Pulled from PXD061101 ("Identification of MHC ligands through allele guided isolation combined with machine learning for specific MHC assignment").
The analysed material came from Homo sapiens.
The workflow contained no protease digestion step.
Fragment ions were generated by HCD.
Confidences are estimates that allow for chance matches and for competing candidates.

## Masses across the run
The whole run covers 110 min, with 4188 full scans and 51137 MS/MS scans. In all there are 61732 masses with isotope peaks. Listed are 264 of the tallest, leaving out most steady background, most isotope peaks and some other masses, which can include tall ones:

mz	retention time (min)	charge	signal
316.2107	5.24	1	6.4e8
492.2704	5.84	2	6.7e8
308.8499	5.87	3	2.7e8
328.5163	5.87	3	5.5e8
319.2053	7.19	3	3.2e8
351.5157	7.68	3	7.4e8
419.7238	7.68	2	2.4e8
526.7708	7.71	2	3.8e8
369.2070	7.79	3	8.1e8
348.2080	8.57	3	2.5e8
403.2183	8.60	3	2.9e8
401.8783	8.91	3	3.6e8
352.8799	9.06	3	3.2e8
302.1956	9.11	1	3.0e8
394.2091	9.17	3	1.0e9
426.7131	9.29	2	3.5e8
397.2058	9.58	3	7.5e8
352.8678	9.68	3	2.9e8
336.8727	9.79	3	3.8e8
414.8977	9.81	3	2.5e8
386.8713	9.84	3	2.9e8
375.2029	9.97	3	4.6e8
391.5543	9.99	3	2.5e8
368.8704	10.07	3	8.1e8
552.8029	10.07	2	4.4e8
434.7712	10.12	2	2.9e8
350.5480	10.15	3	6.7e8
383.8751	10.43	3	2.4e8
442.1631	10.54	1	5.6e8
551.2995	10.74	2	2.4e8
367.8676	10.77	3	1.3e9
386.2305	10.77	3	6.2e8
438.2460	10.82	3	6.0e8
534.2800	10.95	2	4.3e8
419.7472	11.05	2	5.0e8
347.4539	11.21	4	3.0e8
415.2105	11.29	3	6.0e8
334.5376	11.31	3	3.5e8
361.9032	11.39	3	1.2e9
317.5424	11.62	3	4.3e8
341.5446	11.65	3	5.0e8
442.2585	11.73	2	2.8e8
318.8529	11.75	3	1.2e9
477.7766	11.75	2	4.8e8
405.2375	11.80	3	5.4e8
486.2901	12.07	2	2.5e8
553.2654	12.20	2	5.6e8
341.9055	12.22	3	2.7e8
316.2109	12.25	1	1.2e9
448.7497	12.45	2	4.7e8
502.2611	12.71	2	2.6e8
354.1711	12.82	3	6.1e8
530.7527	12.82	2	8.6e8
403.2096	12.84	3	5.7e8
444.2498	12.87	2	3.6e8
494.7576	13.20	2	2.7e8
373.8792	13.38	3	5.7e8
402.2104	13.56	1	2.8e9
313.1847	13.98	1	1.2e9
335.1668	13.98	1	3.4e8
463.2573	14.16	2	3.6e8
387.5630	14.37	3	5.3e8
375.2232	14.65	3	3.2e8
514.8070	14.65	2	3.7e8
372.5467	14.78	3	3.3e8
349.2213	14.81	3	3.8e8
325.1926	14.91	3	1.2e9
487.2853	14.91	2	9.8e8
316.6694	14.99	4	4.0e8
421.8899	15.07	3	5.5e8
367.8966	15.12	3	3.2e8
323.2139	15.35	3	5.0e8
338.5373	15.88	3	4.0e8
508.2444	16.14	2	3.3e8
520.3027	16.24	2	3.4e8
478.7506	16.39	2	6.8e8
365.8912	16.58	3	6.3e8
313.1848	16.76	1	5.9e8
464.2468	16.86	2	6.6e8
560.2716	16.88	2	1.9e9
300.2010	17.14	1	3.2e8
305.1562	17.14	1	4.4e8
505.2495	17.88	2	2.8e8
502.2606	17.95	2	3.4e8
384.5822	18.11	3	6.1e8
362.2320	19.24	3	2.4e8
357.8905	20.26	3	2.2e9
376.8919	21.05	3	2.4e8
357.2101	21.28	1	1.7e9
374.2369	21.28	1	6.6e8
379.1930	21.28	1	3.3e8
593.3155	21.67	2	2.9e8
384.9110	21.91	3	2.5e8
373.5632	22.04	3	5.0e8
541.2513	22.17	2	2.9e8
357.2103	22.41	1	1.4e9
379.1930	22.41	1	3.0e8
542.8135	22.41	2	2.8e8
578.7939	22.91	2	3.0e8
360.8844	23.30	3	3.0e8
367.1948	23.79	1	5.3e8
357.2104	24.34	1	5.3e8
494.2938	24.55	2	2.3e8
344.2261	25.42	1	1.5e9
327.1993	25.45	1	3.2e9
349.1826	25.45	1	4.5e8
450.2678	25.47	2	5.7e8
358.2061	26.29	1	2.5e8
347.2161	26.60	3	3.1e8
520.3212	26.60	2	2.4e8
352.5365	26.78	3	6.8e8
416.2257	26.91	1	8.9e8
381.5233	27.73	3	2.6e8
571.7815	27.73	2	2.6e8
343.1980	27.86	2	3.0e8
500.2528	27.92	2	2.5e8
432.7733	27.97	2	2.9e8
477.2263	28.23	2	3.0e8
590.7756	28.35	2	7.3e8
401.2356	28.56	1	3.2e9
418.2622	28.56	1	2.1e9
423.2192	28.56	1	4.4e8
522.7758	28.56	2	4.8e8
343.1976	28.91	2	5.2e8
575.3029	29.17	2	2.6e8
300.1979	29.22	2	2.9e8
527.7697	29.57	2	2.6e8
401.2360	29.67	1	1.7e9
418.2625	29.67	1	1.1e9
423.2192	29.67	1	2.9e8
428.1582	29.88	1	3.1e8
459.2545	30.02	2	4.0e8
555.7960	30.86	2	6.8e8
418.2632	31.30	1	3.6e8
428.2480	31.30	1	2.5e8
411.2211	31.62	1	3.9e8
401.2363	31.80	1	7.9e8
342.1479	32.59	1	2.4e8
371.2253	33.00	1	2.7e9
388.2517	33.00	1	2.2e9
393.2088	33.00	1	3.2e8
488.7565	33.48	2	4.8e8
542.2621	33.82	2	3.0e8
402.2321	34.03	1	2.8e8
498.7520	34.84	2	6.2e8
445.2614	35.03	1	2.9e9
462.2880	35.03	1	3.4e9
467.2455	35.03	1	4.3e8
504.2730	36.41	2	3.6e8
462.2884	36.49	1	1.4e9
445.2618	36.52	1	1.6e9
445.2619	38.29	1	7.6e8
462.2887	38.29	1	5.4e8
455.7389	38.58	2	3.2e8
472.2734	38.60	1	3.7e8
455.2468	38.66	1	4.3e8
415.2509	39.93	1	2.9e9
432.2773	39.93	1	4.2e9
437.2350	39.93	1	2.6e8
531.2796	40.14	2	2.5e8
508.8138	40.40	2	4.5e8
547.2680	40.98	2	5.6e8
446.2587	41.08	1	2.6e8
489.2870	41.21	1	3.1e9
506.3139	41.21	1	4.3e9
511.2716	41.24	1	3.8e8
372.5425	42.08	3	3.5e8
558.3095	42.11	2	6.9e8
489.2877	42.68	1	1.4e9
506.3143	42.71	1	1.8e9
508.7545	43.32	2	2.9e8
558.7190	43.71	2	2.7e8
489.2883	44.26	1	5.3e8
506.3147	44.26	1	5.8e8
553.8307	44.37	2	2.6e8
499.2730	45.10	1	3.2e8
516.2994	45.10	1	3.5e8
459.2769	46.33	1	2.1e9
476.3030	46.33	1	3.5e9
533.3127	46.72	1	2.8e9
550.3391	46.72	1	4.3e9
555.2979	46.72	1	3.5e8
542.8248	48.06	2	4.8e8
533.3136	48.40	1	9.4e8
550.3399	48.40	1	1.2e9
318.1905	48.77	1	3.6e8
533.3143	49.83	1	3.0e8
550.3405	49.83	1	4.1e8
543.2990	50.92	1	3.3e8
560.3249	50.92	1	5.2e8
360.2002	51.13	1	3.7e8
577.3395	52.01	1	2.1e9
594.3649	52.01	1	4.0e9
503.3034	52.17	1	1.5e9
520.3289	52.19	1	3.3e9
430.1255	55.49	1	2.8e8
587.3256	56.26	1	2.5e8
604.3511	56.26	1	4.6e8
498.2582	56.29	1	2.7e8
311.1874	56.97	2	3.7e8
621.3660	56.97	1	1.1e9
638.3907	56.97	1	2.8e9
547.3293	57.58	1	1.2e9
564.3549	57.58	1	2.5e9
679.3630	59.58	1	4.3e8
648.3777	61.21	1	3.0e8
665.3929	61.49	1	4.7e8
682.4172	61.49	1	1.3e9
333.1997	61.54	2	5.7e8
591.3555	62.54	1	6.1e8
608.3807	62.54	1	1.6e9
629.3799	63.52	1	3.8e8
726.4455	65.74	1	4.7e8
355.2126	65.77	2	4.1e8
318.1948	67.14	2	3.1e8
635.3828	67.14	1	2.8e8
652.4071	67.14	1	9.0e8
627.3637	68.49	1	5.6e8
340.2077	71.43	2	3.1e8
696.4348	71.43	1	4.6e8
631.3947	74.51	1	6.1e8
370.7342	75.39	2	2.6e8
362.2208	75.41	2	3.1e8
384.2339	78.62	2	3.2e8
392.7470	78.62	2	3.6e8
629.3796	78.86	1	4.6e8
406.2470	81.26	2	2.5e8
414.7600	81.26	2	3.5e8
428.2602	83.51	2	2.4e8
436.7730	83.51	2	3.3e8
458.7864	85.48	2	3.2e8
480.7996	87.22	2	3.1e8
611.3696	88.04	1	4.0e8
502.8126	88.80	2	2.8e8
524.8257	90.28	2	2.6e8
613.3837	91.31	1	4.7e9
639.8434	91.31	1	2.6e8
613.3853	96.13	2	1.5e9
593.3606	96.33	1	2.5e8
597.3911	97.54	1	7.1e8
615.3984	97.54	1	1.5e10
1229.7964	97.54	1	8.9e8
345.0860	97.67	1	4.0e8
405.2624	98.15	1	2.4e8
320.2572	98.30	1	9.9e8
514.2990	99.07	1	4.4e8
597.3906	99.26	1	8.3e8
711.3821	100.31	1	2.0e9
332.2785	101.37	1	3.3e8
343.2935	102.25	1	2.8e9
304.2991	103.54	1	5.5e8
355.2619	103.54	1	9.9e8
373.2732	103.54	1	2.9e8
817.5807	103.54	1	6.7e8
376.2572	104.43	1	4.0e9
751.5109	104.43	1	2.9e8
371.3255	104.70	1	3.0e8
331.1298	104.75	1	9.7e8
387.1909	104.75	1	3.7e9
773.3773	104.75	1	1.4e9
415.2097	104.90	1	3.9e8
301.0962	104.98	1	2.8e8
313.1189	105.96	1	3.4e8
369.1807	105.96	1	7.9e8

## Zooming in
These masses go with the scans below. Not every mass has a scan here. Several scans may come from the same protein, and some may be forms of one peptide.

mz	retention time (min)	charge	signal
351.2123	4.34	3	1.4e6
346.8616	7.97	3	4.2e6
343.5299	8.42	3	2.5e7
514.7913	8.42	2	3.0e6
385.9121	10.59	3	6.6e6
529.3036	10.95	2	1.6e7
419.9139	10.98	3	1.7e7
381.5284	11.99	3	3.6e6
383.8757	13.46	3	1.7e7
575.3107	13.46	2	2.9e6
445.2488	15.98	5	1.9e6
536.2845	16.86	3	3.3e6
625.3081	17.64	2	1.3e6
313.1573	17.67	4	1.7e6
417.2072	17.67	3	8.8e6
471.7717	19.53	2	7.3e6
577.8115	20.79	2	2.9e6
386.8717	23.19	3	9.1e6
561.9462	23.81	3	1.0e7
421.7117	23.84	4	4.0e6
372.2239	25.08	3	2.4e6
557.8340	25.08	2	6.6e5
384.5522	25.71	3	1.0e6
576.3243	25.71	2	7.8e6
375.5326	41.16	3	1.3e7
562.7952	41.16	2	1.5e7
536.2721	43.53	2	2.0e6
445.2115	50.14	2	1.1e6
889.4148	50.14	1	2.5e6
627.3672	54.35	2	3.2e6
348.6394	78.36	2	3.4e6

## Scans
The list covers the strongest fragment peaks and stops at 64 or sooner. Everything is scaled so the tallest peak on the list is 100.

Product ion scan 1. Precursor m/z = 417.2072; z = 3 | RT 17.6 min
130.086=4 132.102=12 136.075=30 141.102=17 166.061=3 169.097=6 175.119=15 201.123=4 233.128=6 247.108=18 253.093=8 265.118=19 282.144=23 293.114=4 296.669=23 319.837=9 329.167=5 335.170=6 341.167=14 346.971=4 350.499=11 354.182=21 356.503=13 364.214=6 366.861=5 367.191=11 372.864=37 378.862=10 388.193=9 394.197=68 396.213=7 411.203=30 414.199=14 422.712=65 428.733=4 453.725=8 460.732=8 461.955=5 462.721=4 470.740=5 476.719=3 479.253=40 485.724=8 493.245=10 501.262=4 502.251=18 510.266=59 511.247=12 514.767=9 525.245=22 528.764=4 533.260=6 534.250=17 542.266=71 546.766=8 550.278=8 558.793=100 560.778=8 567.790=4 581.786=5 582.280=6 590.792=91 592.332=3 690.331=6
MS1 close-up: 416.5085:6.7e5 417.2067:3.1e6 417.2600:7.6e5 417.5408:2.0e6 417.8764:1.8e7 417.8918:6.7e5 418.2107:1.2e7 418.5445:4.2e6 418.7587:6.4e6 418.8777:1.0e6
Proposed sequence: EYIHDFNRR (0.99)
Source protein: Chromodomain Y-like protein (CDYL, Q9Y232)
Annotated peaks: 175.119 is y1 | 592.332 is y4 | 296.669 is y4(2+) | 354.182 is y5(2+) | 422.712 is y6(2+) | 282.144 is y6(3+) | 479.253 is y7(2+) | 319.837 is y7(3+) | 293.114 is b2 | 690.331 is y5-17 | 414.199 is y6-17(2+) | 470.740 is y7-17(2+) | 525.245 is b4-18 | 265.118 is a2 | 411.203 is prec-18(3+) | 136.075 is Imm-Y

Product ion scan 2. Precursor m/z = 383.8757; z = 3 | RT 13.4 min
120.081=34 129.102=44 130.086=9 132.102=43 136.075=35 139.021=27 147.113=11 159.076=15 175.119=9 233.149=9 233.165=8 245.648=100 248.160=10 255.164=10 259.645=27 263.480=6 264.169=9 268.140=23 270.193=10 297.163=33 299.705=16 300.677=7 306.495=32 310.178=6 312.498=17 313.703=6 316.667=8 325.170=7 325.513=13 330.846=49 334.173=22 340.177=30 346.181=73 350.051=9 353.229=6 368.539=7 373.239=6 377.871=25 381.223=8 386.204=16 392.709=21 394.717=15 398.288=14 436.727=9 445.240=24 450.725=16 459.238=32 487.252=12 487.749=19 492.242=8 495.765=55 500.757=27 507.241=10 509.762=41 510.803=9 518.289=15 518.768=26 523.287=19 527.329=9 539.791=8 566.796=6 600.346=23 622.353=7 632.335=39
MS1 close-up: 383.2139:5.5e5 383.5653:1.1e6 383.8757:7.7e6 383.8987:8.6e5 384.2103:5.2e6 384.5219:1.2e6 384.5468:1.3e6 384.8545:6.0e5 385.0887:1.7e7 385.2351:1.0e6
Proposed sequence: [Gln->pyro-Glu]-QRIHNRETL (0.99)
Source protein: Zinc finger protein 527 (ZNF527, Q8NB42)
Annotated peaks: 132.102 is y1 | 233.149 is y2 | 268.140 is b2 | 381.223 is b3 | 259.645 is b4(2+) | 316.667 is b5(2+) | 394.717 is b6(2+) | 459.238 is b7(2+) | 509.762 is b8(2+) | 386.204 is b6-17(2+) | 450.725 is b7-17(2+) | 500.757 is b8-18(2+) | 353.229 is a3 | 377.871 is prec-18(3+)
Looks chimeric with: RLKEVFQTK/3 at m/z 383.56, with 147.113 is y1 | 248.160 is y2 | 270.193 is b2 | 398.288 is b3 | 523.287 is y4 | 527.329 is b4 | 622.353 is y5

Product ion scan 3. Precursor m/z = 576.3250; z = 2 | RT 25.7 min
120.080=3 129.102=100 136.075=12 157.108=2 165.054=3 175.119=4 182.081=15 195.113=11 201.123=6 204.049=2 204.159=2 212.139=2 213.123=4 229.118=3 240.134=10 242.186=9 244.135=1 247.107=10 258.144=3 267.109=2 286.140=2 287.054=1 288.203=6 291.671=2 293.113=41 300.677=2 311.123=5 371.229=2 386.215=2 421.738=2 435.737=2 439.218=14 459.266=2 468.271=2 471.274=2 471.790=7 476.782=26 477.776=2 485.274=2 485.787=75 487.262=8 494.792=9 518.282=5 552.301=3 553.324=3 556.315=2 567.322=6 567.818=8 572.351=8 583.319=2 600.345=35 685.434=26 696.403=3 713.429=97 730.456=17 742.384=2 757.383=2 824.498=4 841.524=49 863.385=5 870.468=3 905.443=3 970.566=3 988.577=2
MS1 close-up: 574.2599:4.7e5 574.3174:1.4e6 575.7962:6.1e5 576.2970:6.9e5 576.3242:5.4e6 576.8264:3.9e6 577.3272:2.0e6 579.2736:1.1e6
Proposed sequence: RTQTLLKEY (0.99)
Source protein: Nucleolar protein 14 (NOP14, P78316)
Annotated peaks: 182.081 is y1 | 311.123 is y2 | 439.218 is y3 | 552.301 is y4 | 386.215 is b3 | 487.262 is b4 | 244.135 is b4(2+) | 600.345 is b5 | 300.677 is b5(2+) | 713.429 is b6 | 841.524 is b7 | 970.566 is b8 | 485.787 is b8(2+) | 293.113 is y2-18 | 583.319 is b5-17 | 291.671 is b5-18(2+) | 696.403 is b6-17 | 824.498 is b7-17 | 476.782 is b8-18(2+) | 459.266 is a4 | 572.351 is a5 | 685.434 is a6 | 567.322 is prec-18(2+) | 240.134 is int(KE-18) | 242.186 is int(LK) | 258.144 is int(KE) | 371.229 is int(LKE) | 136.075 is Imm-Y | 567.818 is prec-18(2+) M+1

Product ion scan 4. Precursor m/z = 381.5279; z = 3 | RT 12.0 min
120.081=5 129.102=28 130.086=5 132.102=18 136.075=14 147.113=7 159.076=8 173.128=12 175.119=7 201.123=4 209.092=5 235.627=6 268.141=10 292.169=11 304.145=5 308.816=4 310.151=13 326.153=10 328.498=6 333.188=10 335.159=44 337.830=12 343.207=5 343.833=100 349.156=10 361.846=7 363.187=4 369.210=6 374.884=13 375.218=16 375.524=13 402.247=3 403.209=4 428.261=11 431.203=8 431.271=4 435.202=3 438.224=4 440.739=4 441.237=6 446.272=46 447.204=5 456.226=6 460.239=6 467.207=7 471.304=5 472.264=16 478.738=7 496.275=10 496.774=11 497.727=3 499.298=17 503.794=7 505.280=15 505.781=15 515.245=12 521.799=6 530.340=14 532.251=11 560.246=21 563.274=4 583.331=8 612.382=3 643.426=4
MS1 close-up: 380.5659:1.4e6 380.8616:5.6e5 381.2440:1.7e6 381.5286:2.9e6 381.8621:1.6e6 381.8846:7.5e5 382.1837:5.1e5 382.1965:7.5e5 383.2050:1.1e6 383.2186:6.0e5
Proposed sequence: [Gln->pyro-Glu]-QRYEHGRTL (0.99)
Source protein: Zinc finger protein 649 (ZNF649, Q9BS31)
Annotated peaks: 132.102 is y1 | 446.272 is y4 | 583.331 is y5 | 292.169 is y5(2+) | 438.224 is y7(2+) | 268.141 is b2 | 431.203 is b3 | 560.246 is b4 | 349.156 is b5(2+) | 428.261 is y4-18 | 447.204 is b7-17(2+) | 497.727 is b8-17(2+) | 403.209 is a3 | 532.251 is a4 | 375.524 is prec-18(3+) | 136.075 is Imm-Y

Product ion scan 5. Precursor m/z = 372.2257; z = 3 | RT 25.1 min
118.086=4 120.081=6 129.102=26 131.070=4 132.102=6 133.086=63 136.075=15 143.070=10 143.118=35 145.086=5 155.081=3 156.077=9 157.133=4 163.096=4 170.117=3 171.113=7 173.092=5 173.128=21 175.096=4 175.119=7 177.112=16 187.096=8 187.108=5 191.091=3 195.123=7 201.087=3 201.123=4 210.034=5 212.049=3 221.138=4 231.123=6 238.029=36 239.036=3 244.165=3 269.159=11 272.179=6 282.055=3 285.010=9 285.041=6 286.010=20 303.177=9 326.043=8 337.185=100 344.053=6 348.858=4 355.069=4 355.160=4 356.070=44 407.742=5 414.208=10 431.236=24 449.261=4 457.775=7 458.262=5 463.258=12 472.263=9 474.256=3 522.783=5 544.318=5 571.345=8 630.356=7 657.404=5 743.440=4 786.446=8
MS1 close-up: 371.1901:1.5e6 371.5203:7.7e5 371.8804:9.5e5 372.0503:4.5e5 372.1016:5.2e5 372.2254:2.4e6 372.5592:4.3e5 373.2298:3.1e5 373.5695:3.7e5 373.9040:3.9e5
Proposed sequence: TVKELLQQR (0.99)
Source protein: POU class 2 homeobox associating factor 3 (POU2AF3, A8K830)
Annotated peaks: 175.119 is y1 | 303.177 is y2 | 431.236 is y3 | 544.318 is y4 | 657.404 is y5 | 786.446 is y6 | 457.775 is y7(2+) | 201.123 is b2 | 458.262 is b4 | 571.345 is b5 | 414.208 is y3-17 | 449.261 is y7-17(2+) | 173.128 is a2

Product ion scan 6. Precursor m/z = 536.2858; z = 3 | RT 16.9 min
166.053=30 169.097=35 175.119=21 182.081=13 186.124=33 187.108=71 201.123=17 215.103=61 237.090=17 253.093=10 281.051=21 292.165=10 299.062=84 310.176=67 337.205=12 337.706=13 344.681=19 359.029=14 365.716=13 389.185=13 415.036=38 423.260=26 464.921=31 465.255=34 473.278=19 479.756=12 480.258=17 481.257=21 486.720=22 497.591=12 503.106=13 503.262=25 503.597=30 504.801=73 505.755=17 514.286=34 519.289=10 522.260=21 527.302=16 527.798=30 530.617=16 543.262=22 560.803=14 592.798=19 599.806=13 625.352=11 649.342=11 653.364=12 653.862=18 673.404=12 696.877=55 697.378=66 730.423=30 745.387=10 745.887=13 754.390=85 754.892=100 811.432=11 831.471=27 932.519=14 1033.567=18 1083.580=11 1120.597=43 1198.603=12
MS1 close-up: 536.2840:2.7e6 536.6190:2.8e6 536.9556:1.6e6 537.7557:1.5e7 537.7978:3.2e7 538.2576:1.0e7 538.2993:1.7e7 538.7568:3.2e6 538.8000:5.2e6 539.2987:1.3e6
Proposed sequence: VDSGKSTTTGHLIYK (0.99)
Source protein: Elongation factor 1-alpha 1 (EEF1A1, P68104) (or a close relative)
Annotated peaks: 310.176 is y2 | 423.260 is y3 | 673.404 is y5 | 337.205 is y5(2+) | 730.423 is y6 | 365.716 is y6(2+) | 831.471 is y7 | 932.519 is y8 | 1033.567 is y9 | 1120.597 is y10 | 560.803 is y10(2+) | 653.364 is y12(2+) | 696.877 is y13(2+) | 464.921 is y13(3+) | 754.390 is y14(2+) | 503.262 is y14(3+) | 215.103 is b2 | 592.798 is b12(2+) | 649.342 is b13(2+) | 292.165 is y2-18 | 745.387 is y14-18(2+) | 187.108 is a2 | 465.255 is y13(3+) M+1 | 503.597 is y14(3+) M+1 | 653.862 is y12(2+) M+1 | 697.378 is y13(2+) M+1 | 745.887 is y14-18(2+) M+1 | 754.892 is y14(2+) M+1

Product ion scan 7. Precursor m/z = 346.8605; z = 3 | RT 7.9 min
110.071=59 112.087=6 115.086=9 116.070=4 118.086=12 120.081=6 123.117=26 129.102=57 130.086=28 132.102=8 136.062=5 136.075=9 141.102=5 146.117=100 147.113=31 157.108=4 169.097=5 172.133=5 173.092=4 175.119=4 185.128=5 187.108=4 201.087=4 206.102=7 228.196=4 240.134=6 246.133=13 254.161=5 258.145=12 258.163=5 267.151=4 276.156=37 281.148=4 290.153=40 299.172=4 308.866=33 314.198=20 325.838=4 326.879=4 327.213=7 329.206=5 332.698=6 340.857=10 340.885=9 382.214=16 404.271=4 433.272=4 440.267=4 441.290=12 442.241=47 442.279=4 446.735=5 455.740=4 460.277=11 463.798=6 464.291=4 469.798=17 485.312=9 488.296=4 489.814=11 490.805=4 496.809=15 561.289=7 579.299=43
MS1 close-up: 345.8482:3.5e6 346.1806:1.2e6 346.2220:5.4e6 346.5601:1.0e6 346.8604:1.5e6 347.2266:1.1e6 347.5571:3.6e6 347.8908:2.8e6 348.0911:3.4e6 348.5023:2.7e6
Proposed sequence: RLGDHLAEK (0.99)
Source protein: Protein virilizer homolog (VIRMA, Q69YN4)
Annotated peaks: 147.113 is y1 | 276.156 is y2 | 460.277 is y4 | 299.172 is y5(2+) | 327.213 is b3 | 442.241 is b4 | 579.299 is b5 | 290.153 is b5(2+) | 382.214 is b7(2+) | 446.735 is b8(2+) | 129.102 is y1-18 | 130.086 is y1-17 | 258.145 is y2-18 | 561.289 is b5-18 | 281.148 is b5-18(2+) | 340.857 is prec-18(3+) | 173.092 is int(AE-28) | 185.128 is int(LA) | 201.087 is int(AE) | 110.071 is Imm-H | 112.087 is Imm-R-17

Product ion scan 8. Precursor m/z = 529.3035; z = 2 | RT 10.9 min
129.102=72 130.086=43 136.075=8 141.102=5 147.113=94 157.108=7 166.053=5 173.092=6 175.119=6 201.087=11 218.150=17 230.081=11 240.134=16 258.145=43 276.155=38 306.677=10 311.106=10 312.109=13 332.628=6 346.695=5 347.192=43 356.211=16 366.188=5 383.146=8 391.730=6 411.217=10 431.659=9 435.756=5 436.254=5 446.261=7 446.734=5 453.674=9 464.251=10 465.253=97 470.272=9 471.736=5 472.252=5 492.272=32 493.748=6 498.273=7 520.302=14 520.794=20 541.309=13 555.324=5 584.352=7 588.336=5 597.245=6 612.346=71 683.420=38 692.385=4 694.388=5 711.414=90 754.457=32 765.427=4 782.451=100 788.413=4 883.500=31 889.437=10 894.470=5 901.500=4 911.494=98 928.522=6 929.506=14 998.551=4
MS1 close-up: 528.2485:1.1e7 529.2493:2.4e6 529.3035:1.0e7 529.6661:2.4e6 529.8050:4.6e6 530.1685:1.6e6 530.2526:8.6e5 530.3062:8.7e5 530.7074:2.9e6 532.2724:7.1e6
Proposed sequence: RLAEAAVAEK (0.99)
Source protein: Integrator complex subunit 1 (INTS1, Q8N201)
Annotated peaks: 147.113 is y1 | 276.155 is y2 | 347.192 is y3 | 446.261 is y4 | 588.336 is y6 | 788.413 is y8 | 901.500 is y9 | 470.272 is b4 | 541.309 is b5 | 612.346 is b6 | 306.677 is b6(2+) | 711.414 is b7 | 356.211 is b7(2+) | 782.451 is b8 | 391.730 is b8(2+) | 911.494 is b9 | 129.102 is y1-18 | 130.086 is y1-17 | 258.145 is y2-18 | 694.388 is b7-17 | 765.427 is b8-17 | 894.470 is b9-17 | 584.352 is a6 | 683.420 is a7 | 754.457 is a8 | 883.500 is a9 | 520.302 is prec-18(2+) | 520.794 is prec-17(2+) | 173.092 is int(AE-28) | 201.087 is int(AE)

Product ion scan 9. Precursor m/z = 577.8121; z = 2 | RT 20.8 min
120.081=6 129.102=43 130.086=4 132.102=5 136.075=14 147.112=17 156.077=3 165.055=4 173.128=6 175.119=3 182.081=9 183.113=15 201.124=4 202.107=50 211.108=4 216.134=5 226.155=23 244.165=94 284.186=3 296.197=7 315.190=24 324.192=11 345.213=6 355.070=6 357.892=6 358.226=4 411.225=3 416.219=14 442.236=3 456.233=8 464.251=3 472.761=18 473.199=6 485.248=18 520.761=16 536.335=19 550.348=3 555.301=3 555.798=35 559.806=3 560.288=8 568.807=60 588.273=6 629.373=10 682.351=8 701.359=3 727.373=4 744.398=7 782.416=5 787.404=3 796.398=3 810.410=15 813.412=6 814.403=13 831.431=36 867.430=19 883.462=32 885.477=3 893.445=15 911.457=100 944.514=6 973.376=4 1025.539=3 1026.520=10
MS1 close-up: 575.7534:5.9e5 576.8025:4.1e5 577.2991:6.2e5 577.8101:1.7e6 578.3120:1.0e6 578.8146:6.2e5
Proposed sequence: [Gln->pyro-Glu]-QVISDRQTPK (0.99)
Source protein: Nucleoporin NUP35 (NUP35, Q8NFH5)
Annotated peaks: 147.112 is y1 | 244.165 is y2 | 345.213 is y3 | 629.373 is y5 | 315.190 is y5(2+) | 744.398 is y6 | 831.431 is y7 | 416.219 is y7(2+) | 944.514 is y8 | 472.761 is y8(2+) | 211.108 is b2 | 324.192 is b3 | 411.225 is b4 | 682.351 is b6 | 810.410 is b7 | 911.457 is b8 | 456.233 is b8(2+) | 129.102 is y1-18 | 130.086 is y1-17 | 226.155 is y2-18 | 727.373 is y6-17 | 814.403 is y7-17 | 464.251 is y8-17(2+) | 893.445 is b8-18 | 183.113 is a2 | 296.197 is a3 | 782.416 is a7 | 883.462 is a8 | 568.807 is prec-18(2+) | 173.128 is int(IS-28) | 201.124 is int(IS)

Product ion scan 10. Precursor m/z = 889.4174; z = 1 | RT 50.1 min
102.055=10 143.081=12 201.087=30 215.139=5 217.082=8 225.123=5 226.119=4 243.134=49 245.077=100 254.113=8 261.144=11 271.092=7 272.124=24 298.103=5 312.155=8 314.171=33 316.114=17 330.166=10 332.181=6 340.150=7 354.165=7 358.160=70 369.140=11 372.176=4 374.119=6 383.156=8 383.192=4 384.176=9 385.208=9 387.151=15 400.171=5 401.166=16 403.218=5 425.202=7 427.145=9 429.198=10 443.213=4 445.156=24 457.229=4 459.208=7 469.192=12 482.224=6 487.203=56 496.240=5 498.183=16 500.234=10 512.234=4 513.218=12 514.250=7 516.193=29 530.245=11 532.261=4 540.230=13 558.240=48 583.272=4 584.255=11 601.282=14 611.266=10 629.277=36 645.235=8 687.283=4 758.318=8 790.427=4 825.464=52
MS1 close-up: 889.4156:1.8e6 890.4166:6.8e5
Proposed sequence: DEIEAAEL (0.99)
Source protein: Integrator complex subunit 1 (INTS1, Q8N201)
Annotated peaks: 261.144 is y2 | 332.181 is y3 | 403.218 is y4 | 532.261 is y5 | 245.077 is b2 | 358.160 is b3 | 487.203 is b4 | 558.240 is b5 | 629.277 is b6 | 758.318 is b7 | 243.134 is y2-18 | 314.171 is y3-18 | 385.208 is y4-18 | 514.250 is y5-18 | 469.192 is b4-18 | 540.230 is b5-18 | 611.266 is b6-18 | 217.082 is a2 | 330.166 is a3 | 459.208 is a4 | 530.245 is a5 | 601.282 is a6 | 143.081 is int(AA) | 201.087 is int(EA) | 254.113 is int(EAA-18) | 272.124 is int(EAA) | 354.165 is int(EIE-18) | 372.176 is int(EIE) | 401.166 is int(EAAE) | 443.213 is int(EIEA) | 102.055 is Imm-E

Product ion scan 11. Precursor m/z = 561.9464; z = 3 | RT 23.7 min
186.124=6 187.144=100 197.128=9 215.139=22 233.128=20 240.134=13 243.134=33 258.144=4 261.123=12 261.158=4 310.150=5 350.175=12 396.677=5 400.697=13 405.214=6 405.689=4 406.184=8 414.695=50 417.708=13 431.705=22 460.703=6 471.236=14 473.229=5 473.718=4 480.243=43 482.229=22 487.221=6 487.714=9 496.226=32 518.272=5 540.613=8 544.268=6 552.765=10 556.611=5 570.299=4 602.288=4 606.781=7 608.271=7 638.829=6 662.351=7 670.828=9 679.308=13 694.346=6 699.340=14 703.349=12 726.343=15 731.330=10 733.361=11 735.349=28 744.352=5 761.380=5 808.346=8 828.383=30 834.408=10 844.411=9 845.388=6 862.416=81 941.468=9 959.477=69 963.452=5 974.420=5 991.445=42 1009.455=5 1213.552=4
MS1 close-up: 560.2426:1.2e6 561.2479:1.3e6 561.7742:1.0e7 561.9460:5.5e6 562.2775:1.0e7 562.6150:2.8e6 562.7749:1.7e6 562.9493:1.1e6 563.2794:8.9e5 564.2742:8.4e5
Proposed sequence: TIEKFEKEAAEM[Oxidation]GKG (0.99)
Source protein: Elongation factor 1-alpha 1 (EEF1A1, P68104) (or a close relative)
Annotated peaks: 261.158 is y3 | 608.271 is y6 | 679.308 is y7 | 808.346 is y8 | 606.781 is y11(2+) | 670.828 is y12(2+) | 735.349 is y13(2+) | 215.139 is b2 | 638.829 is b11(2+) | 186.124 is y2-18 | 544.268 is y6-64 | 744.352 is y8-64 | 703.349 is y13-64(2+) | 726.343 is y13-18(2+) | 197.128 is b2-18 | 187.144 is a2 | 540.613 is prec-64(3+) | 405.214 is int(EKF)

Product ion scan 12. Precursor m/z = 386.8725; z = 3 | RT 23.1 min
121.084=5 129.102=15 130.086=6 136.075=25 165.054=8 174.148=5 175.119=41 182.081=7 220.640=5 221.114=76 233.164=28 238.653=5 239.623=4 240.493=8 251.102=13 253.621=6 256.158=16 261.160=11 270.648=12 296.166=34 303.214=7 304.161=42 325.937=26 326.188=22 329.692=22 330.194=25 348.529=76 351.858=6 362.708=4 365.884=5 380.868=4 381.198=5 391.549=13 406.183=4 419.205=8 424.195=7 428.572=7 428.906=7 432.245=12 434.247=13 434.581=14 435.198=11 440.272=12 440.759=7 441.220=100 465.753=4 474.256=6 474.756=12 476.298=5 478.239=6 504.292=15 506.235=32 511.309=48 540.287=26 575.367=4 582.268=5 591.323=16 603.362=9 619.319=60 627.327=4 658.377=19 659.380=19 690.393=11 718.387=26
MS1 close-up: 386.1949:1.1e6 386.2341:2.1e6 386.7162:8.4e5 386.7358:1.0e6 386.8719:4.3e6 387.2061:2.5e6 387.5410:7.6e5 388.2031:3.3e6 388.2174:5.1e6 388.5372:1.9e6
Proposed sequence: DYRALVHER (0.99)
Source protein: Proteasome activator complex subunit 2 (PSME2, Q9UL46)
Annotated peaks: 175.119 is y1 | 304.161 is y2 | 441.220 is y3 | 221.114 is y3(2+) | 540.287 is y4 | 270.648 is y4(2+) | 362.708 is y6(2+) | 440.759 is y7(2+) | 348.529 is y8(3+) | 435.198 is b3 | 506.235 is b4 | 253.621 is b4(2+) | 619.319 is b5 | 718.387 is b6 | 424.195 is y3-17 | 432.245 is y7-17(2+) | 251.102 is a2 | 478.239 is a4 | 591.323 is a5 | 690.393 is a6 | 380.868 is prec-18(3+) | 381.198 is prec-17(3+) | 504.292 is int(YRAL) | 136.075 is Imm-Y

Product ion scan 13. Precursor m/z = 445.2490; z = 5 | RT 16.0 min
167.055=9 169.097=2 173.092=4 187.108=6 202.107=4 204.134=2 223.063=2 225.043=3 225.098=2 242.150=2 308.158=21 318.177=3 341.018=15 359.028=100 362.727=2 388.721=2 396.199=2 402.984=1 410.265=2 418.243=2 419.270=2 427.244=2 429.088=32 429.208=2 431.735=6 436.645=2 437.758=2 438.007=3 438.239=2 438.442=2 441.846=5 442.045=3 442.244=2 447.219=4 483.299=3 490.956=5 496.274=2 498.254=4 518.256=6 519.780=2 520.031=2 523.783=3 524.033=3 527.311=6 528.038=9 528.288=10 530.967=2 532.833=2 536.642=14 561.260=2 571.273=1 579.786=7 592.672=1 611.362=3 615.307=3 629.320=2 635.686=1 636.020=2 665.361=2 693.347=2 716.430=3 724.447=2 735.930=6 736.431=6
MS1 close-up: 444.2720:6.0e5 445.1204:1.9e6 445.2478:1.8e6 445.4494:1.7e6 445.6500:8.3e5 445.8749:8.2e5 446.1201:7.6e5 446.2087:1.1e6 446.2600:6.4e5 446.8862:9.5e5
Proposed sequence: IQRTPKIQVYSRHPAENGK (0.99)
Source protein: Beta-2-microglobulin (B2M, P61769)
Annotated peaks: 204.134 is y2 | 318.177 is y3 | 447.219 is y4 | 518.256 is y5 | 615.307 is y6 | 308.158 is y6(2+) | 498.254 is y9(2+) | 579.786 is y10(2+) | 629.320 is y11(2+) | 693.347 is y12(2+) | 242.150 is b2 | 724.447 is b6 | 362.727 is b6(2+) | 419.270 is b7(2+) | 483.299 is b8(2+) | 532.833 is b9(2+) | 735.930 is b12(2+) | 490.956 is b12(3+) | 536.642 is b13(3+) | 592.672 is b15(3+) | 635.686 is b16(3+) | 187.108 is y2-17 | 429.208 is y4-18 | 571.273 is y10-17(2+) | 410.265 is b7-18(2+) | 441.846 is prec-17(5+) | 442.045 is prec-17(5+) M+1 | 442.244 is prec-17(5+) M+2 | 636.020 is b16(3+) M+1 | 736.431 is b12(2+) M+1

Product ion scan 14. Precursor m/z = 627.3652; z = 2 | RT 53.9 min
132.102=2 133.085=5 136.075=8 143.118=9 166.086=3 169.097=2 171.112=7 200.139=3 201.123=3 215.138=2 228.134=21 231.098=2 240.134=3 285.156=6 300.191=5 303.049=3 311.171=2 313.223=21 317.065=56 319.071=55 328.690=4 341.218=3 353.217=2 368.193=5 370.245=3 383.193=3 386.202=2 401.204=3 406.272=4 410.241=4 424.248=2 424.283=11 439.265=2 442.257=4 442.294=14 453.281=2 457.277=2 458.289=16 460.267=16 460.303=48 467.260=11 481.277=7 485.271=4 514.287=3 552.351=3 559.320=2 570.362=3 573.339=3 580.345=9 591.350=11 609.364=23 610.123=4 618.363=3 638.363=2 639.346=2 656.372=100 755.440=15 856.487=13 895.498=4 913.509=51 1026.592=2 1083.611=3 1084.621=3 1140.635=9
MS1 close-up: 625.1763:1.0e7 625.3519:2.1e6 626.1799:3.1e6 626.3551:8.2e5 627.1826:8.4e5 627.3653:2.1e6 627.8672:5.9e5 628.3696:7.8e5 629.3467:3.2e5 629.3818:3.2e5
Proposed sequence: IGGIGTVPVGRVE (0.99)
Source protein: Elongation factor 1-alpha 1 (EEF1A1, P68104) (or a close relative)
Annotated peaks: 559.320 is y5 | 656.372 is y6 | 328.690 is y6(2+) | 755.440 is y7 | 856.487 is y8 | 913.509 is y9 | 1026.592 is y10 | 1083.611 is y11 | 1140.635 is y12 | 171.112 is b2 | 228.134 is b3 | 341.218 is b4 | 386.202 is y3-17 | 638.363 is y6-18 | 639.346 is y6-17 | 895.498 is y9-18 | 481.277 is b6-18 | 580.345 is b7-18 | 143.118 is a2 | 200.139 is a3 | 313.223 is a4 | 618.363 is prec-18(2+) | 201.123 is int(TV) | 285.156 is int(GGIG) | 353.217 is int(VPVG) | 1084.621 is y11 M+1

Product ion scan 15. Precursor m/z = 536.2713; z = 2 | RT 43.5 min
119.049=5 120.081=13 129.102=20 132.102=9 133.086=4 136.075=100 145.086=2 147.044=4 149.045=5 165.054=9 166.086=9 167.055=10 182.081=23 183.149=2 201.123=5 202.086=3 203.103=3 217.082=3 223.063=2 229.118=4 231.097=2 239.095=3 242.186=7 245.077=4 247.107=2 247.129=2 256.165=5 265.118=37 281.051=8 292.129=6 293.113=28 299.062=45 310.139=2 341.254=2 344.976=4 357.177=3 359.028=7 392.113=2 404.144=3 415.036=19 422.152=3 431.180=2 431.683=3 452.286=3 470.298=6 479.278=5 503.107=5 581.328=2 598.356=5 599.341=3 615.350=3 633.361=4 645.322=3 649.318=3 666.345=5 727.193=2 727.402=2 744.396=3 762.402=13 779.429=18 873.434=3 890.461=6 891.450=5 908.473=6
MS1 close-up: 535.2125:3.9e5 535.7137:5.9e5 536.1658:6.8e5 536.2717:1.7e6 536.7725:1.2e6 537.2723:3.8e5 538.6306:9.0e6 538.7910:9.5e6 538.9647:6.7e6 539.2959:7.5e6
Proposed sequence: YELKVEQY (0.99)
Source protein: Protein fantom (RPGRIP1L, Q68CZ1)
Annotated peaks: 182.081 is y1 | 310.139 is y2 | 666.345 is y5 | 779.429 is y6 | 908.473 is y7 | 293.113 is b2 | 633.361 is b5 | 762.402 is b6 | 890.461 is b7 | 292.129 is y2-18 | 422.152 is y3-17 | 649.318 is y5-17 | 891.450 is y7-17 | 615.350 is b5-18 | 744.396 is b6-18 | 873.434 is b7-17 | 265.118 is a2 | 201.123 is int(VE-28) | 229.118 is int(VE) | 242.186 is int(LK) | 341.254 is int(LKV) | 357.177 is int(VEQ) | 470.298 is int(ELKV) | 136.075 is Imm-Y

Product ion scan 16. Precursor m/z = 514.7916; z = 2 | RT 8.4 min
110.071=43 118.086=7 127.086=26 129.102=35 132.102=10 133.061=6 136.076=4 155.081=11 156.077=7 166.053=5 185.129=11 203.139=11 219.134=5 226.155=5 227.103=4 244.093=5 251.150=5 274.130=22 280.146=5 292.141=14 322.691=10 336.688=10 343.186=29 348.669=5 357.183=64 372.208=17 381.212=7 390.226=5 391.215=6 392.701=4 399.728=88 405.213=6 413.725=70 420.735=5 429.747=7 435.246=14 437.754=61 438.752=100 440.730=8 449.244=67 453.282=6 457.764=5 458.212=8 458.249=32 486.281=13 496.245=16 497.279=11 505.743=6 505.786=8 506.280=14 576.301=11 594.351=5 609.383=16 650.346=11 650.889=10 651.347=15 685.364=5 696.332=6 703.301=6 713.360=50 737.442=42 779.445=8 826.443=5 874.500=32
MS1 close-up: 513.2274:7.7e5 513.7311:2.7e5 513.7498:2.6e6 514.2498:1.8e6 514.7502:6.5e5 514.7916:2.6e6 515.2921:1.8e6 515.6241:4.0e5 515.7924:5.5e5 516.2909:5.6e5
Proposed sequence: GPHQRHIAL (0.99)
Source protein: DNA-directed RNA polymerase I subunit RPA43 (POLR1F, Q3B726)
Annotated peaks: 132.102 is y1 | 203.139 is y2 | 453.282 is y4 | 609.383 is y5 | 737.442 is y6 | 874.500 is y7 | 437.754 is y7(2+) | 486.281 is y8(2+) | 155.081 is b2 | 292.141 is b3 | 576.301 is b5 | 713.360 is b6 | 357.183 is b6(2+) | 826.443 is b7 | 413.725 is b7(2+) | 449.244 is b8(2+) | 185.129 is y2-18 | 274.130 is b3-18 | 696.332 is b6-17 | 348.669 is b6-17(2+) | 405.213 is b7-17(2+) | 440.730 is b8-17(2+) | 127.086 is a2 | 685.364 is a6 | 505.786 is prec-18(2+) | 506.280 is prec-17(2+) | 251.150 is int(HI) | 110.071 is Imm-H

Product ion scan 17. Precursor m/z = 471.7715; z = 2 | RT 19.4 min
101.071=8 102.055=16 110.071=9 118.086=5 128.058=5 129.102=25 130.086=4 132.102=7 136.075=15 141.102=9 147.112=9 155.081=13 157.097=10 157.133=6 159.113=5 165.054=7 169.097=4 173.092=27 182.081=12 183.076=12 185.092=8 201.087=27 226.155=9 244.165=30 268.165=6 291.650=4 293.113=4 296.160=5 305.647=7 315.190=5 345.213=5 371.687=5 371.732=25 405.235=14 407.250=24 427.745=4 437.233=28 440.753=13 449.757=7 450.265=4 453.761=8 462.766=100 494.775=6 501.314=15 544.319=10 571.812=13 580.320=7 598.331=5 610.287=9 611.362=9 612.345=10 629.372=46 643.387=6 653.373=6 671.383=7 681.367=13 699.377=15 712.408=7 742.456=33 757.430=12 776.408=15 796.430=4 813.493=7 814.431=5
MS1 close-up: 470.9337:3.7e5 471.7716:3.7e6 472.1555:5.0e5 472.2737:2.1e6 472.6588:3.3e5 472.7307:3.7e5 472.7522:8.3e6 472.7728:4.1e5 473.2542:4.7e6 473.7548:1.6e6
Proposed sequence: EAIQRTPK (0.99)
Source protein: Beta-2-microglobulin (B2M, P61769)
Annotated peaks: 147.112 is y1 | 244.165 is y2 | 345.213 is y3 | 501.314 is y4 | 629.372 is y5 | 315.190 is y5(2+) | 742.456 is y6 | 371.732 is y6(2+) | 813.493 is y7 | 407.250 is y7(2+) | 201.087 is b2 | 598.331 is b5 | 699.377 is b6 | 796.430 is b7 | 129.102 is y1-18 | 130.086 is y1-17 | 226.155 is y2-18 | 611.362 is y5-18 | 612.345 is y5-17 | 183.076 is b2-18 | 296.160 is b3-18 | 580.320 is b5-18 | 681.367 is b6-18 | 102.055 is a1 | 173.092 is a2 | 671.383 is a6 | 462.766 is prec-18(2+) | 101.071 is Imm-Q

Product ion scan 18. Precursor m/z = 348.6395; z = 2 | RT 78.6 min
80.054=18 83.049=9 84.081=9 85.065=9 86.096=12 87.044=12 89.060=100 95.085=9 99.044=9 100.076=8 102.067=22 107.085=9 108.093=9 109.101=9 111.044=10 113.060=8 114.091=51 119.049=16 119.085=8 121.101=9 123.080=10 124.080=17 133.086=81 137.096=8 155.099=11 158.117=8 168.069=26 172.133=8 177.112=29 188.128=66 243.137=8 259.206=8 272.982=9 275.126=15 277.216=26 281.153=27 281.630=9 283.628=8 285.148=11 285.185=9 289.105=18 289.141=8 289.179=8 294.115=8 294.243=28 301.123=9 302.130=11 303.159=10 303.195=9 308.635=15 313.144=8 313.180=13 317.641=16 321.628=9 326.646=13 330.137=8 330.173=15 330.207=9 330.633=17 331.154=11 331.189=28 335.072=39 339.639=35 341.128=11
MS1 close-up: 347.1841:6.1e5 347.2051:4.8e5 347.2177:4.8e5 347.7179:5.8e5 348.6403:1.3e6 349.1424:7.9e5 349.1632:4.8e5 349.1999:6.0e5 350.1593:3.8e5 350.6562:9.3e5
Proposed sequence: no confident match

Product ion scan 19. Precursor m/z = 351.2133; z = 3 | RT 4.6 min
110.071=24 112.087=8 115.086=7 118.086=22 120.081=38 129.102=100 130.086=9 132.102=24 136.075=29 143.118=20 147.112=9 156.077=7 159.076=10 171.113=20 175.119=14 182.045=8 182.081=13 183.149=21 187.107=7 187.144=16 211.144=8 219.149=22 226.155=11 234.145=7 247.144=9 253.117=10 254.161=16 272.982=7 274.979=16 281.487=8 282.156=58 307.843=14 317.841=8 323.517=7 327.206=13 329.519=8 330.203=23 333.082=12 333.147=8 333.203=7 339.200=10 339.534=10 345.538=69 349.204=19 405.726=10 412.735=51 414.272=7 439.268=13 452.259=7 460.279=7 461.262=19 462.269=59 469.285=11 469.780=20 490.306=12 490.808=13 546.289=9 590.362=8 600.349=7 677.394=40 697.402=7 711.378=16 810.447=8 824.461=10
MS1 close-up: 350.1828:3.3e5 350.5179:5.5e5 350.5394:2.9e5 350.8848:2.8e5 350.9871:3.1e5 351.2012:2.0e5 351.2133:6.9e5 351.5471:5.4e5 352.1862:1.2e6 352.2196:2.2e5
Proposed sequence: KVFSKRSSL (0.95)
Source protein: Zinc finger protein 616 (ZNF616, Q08AN1)
Annotated peaks: 132.102 is y1 | 677.394 is y6 | 339.200 is y6(2+) | 824.461 is y7 | 412.735 is y7(2+) | 462.269 is b4 | 590.362 is b5 | 211.144 is b2-17 | 452.259 is b8-17(2+) | 345.538 is prec-17(3+) | 112.087 is Imm-R-17 | 120.081 is Imm-F

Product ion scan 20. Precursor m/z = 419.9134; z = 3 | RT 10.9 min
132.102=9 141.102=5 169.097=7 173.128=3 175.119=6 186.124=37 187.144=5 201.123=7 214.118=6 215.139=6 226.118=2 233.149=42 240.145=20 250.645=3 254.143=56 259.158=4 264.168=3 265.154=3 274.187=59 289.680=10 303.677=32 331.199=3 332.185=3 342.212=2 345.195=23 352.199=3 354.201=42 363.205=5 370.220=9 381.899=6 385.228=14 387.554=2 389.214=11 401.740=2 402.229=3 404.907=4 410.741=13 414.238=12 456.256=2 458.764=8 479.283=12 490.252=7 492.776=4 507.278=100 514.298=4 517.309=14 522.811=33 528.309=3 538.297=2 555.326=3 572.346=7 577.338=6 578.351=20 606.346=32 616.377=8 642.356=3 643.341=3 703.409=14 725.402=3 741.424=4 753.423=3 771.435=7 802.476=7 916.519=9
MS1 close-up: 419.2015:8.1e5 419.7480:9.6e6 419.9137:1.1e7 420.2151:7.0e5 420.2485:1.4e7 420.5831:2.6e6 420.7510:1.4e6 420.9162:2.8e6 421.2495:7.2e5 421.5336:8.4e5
Proposed sequence: NVKNVSVKDVR (0.99)
Source protein: Elongation factor 1-alpha 1 (EEF1A1, P68104)
Annotated peaks: 175.119 is y1 | 274.187 is y2 | 389.214 is y3 | 517.309 is y4 | 259.158 is y4(2+) | 616.377 is y5 | 703.409 is y6 | 802.476 is y7 | 401.740 is y7(2+) | 916.519 is y8 | 458.764 is y8(2+) | 522.811 is y9(2+) | 572.346 is y10(2+) | 381.899 is y10(3+) | 214.118 is b2 | 342.212 is b3 | 456.256 is b4 | 555.326 is b5 | 642.356 is b6 | 741.424 is b7 | 492.776 is b9(2+) | 250.645 is y4-17(2+) | 514.298 is y9-17(2+) | 538.297 is b5-17 | 186.124 is a2 | 414.238 is prec-17(3+)

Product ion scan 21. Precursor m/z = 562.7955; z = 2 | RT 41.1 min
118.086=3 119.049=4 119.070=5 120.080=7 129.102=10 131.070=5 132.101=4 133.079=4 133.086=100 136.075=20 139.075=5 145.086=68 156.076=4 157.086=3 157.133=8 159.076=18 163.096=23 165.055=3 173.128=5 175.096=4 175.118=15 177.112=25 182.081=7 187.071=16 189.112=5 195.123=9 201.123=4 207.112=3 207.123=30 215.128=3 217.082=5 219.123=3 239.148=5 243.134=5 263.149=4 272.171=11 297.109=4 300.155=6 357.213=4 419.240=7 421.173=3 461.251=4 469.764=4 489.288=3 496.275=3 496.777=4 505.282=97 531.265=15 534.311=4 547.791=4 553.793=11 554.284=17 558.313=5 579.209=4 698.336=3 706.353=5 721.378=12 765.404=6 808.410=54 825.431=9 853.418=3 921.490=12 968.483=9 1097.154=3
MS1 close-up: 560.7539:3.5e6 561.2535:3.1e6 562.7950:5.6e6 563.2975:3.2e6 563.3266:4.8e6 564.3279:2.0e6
Proposed sequence: DAISYRFPR (0.99)
Source protein: Contactin-associated protein 1 (CNTNAP1, P78357)
Annotated peaks: 175.118 is y1 | 272.171 is y2 | 419.240 is y3 | 825.431 is y6 | 469.764 is y7(2+) | 505.282 is y8(2+) | 187.071 is b2 | 300.155 is b3 | 706.353 is b6 | 853.418 is b7 | 558.313 is y4-17 | 721.378 is y5-17 | 808.410 is y6-17 | 921.490 is y7-17 | 461.251 is y7-17(2+) | 496.275 is y8-18(2+) | 159.076 is a2 | 553.793 is prec-18(2+) | 554.284 is prec-17(2+) | 173.128 is int(IS-28) | 201.123 is int(IS) | 120.080 is Imm-F | 136.075 is Imm-Y | 496.777 is y8-18(2+) M+1

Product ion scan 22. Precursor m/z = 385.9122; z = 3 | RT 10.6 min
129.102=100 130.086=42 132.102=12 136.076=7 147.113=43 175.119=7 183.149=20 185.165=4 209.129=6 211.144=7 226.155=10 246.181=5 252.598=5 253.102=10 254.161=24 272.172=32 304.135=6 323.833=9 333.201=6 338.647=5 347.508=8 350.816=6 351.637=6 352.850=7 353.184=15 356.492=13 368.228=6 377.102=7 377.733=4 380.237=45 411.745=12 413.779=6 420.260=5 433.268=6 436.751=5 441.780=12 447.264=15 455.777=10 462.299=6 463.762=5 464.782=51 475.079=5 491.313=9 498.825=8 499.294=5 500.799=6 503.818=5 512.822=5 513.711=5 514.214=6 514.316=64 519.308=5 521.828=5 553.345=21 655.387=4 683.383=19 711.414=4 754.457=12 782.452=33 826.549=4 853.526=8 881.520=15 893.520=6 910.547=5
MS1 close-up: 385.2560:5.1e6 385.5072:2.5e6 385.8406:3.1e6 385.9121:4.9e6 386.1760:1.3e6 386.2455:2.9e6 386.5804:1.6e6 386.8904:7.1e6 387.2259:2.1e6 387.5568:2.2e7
Proposed sequence: KVLERVNAVK (0.99)
Source protein: Proteasome activator complex subunit 2 (PSME2, Q9UL46)
Annotated peaks: 147.113 is y1 | 246.181 is y2 | 464.782 is y8(2+) | 514.316 is y9(2+) | 420.260 is b7(2+) | 910.547 is b8 | 455.777 is b8(2+) | 129.102 is y1-18 | 130.086 is y1-17 | 211.144 is b2-17 | 411.745 is b7-17(2+) | 893.520 is b8-17 | 447.264 is b8-17(2+) | 380.237 is prec-17(3+)

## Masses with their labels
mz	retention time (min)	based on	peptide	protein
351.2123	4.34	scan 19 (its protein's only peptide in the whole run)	KVFSKRSSL	ZNF616 (rests on one peptide)
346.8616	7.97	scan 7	RLGDHLAEK	VIRMA
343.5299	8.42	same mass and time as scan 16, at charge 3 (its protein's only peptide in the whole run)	GPHQRHIAL	POLR1F (rests on one peptide)
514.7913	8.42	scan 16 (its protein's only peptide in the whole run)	GPHQRHIAL	POLR1F (rests on one peptide)
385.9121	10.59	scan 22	KVLERVNAVK	PSME2
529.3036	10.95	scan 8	RLAEAAVAEK	INTS1
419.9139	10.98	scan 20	NVKNVSVKDVR	EEF1A1
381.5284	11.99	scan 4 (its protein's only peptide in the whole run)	[Gln->pyro-Glu]-QRYEHGRTL	ZNF649 (rests on one peptide)
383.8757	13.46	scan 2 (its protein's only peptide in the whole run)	[Gln->pyro-Glu]-QRIHNRETL	ZNF527 (rests on one peptide)
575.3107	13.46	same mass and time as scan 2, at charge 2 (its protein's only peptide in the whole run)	[Gln->pyro-Glu]-QRIHNRETL	ZNF527 (rests on one peptide)
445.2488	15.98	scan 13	IQRTPKIQVYSRHPAENGK	B2M
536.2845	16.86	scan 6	VDSGKSTTTGHLIYK	EEF1A1 (or a close relative)
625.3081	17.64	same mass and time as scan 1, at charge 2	EYIHDFNRR	CDYL
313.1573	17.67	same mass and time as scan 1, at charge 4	EYIHDFNRR	CDYL
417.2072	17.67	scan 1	EYIHDFNRR	CDYL
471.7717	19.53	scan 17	EAIQRTPK	B2M
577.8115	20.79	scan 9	[Gln->pyro-Glu]-QVISDRQTPK	NUP35
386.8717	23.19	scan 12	DYRALVHER	PSME2
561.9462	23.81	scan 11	TIEKFEKEAAEM[Oxidation]GKG	EEF1A1 (or a close relative)
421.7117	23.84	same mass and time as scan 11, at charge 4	TIEKFEKEAAEM[Oxidation]GKG	EEF1A1 (or a close relative)
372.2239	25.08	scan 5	TVKELLQQR	POU2AF3
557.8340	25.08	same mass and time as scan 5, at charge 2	TVKELLQQR	POU2AF3
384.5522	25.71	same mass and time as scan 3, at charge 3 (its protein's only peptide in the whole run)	RTQTLLKEY	NOP14 (rests on one peptide)
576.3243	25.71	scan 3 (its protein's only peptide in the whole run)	RTQTLLKEY	NOP14 (rests on one peptide)
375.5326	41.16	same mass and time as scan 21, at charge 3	DAISYRFPR	CNTNAP1
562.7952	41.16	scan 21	DAISYRFPR	CNTNAP1
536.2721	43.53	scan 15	YELKVEQY	RPGRIP1L
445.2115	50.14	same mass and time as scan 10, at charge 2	DEIEAAEL	INTS1
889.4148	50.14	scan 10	DEIEAAEL	INTS1
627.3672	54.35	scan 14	IGGIGTVPVGRVE	EEF1A1 (or a close relative)
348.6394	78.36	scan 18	no label	-

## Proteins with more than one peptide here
- Scans 6, 11, 14 and 20: 4 peptides of Elongation factor 1-alpha 1 (EEF1A1, P68104). These scans cover residues 16-30, 38-52, 256-268 and 311-321 of its 462 residues. 3 of the peptides could also come from a close relative.
- Scans 8 and 10: 2 peptides of Integrator complex subunit 1 (INTS1, Q8N201). These scans cover residues 91-100 and 124-131 of its 2190 residues.
- Scans 12 and 22: 2 peptides of Proteasome activator complex subunit 2 (PSME2, Q9UL46). These scans cover residues 145-154 and 186-194 of its 239 residues.
- Scans 13 and 17: 2 peptides of Beta-2-microglobulin (B2M, P61769). These scans cover residues 19-39 of its 119 residues.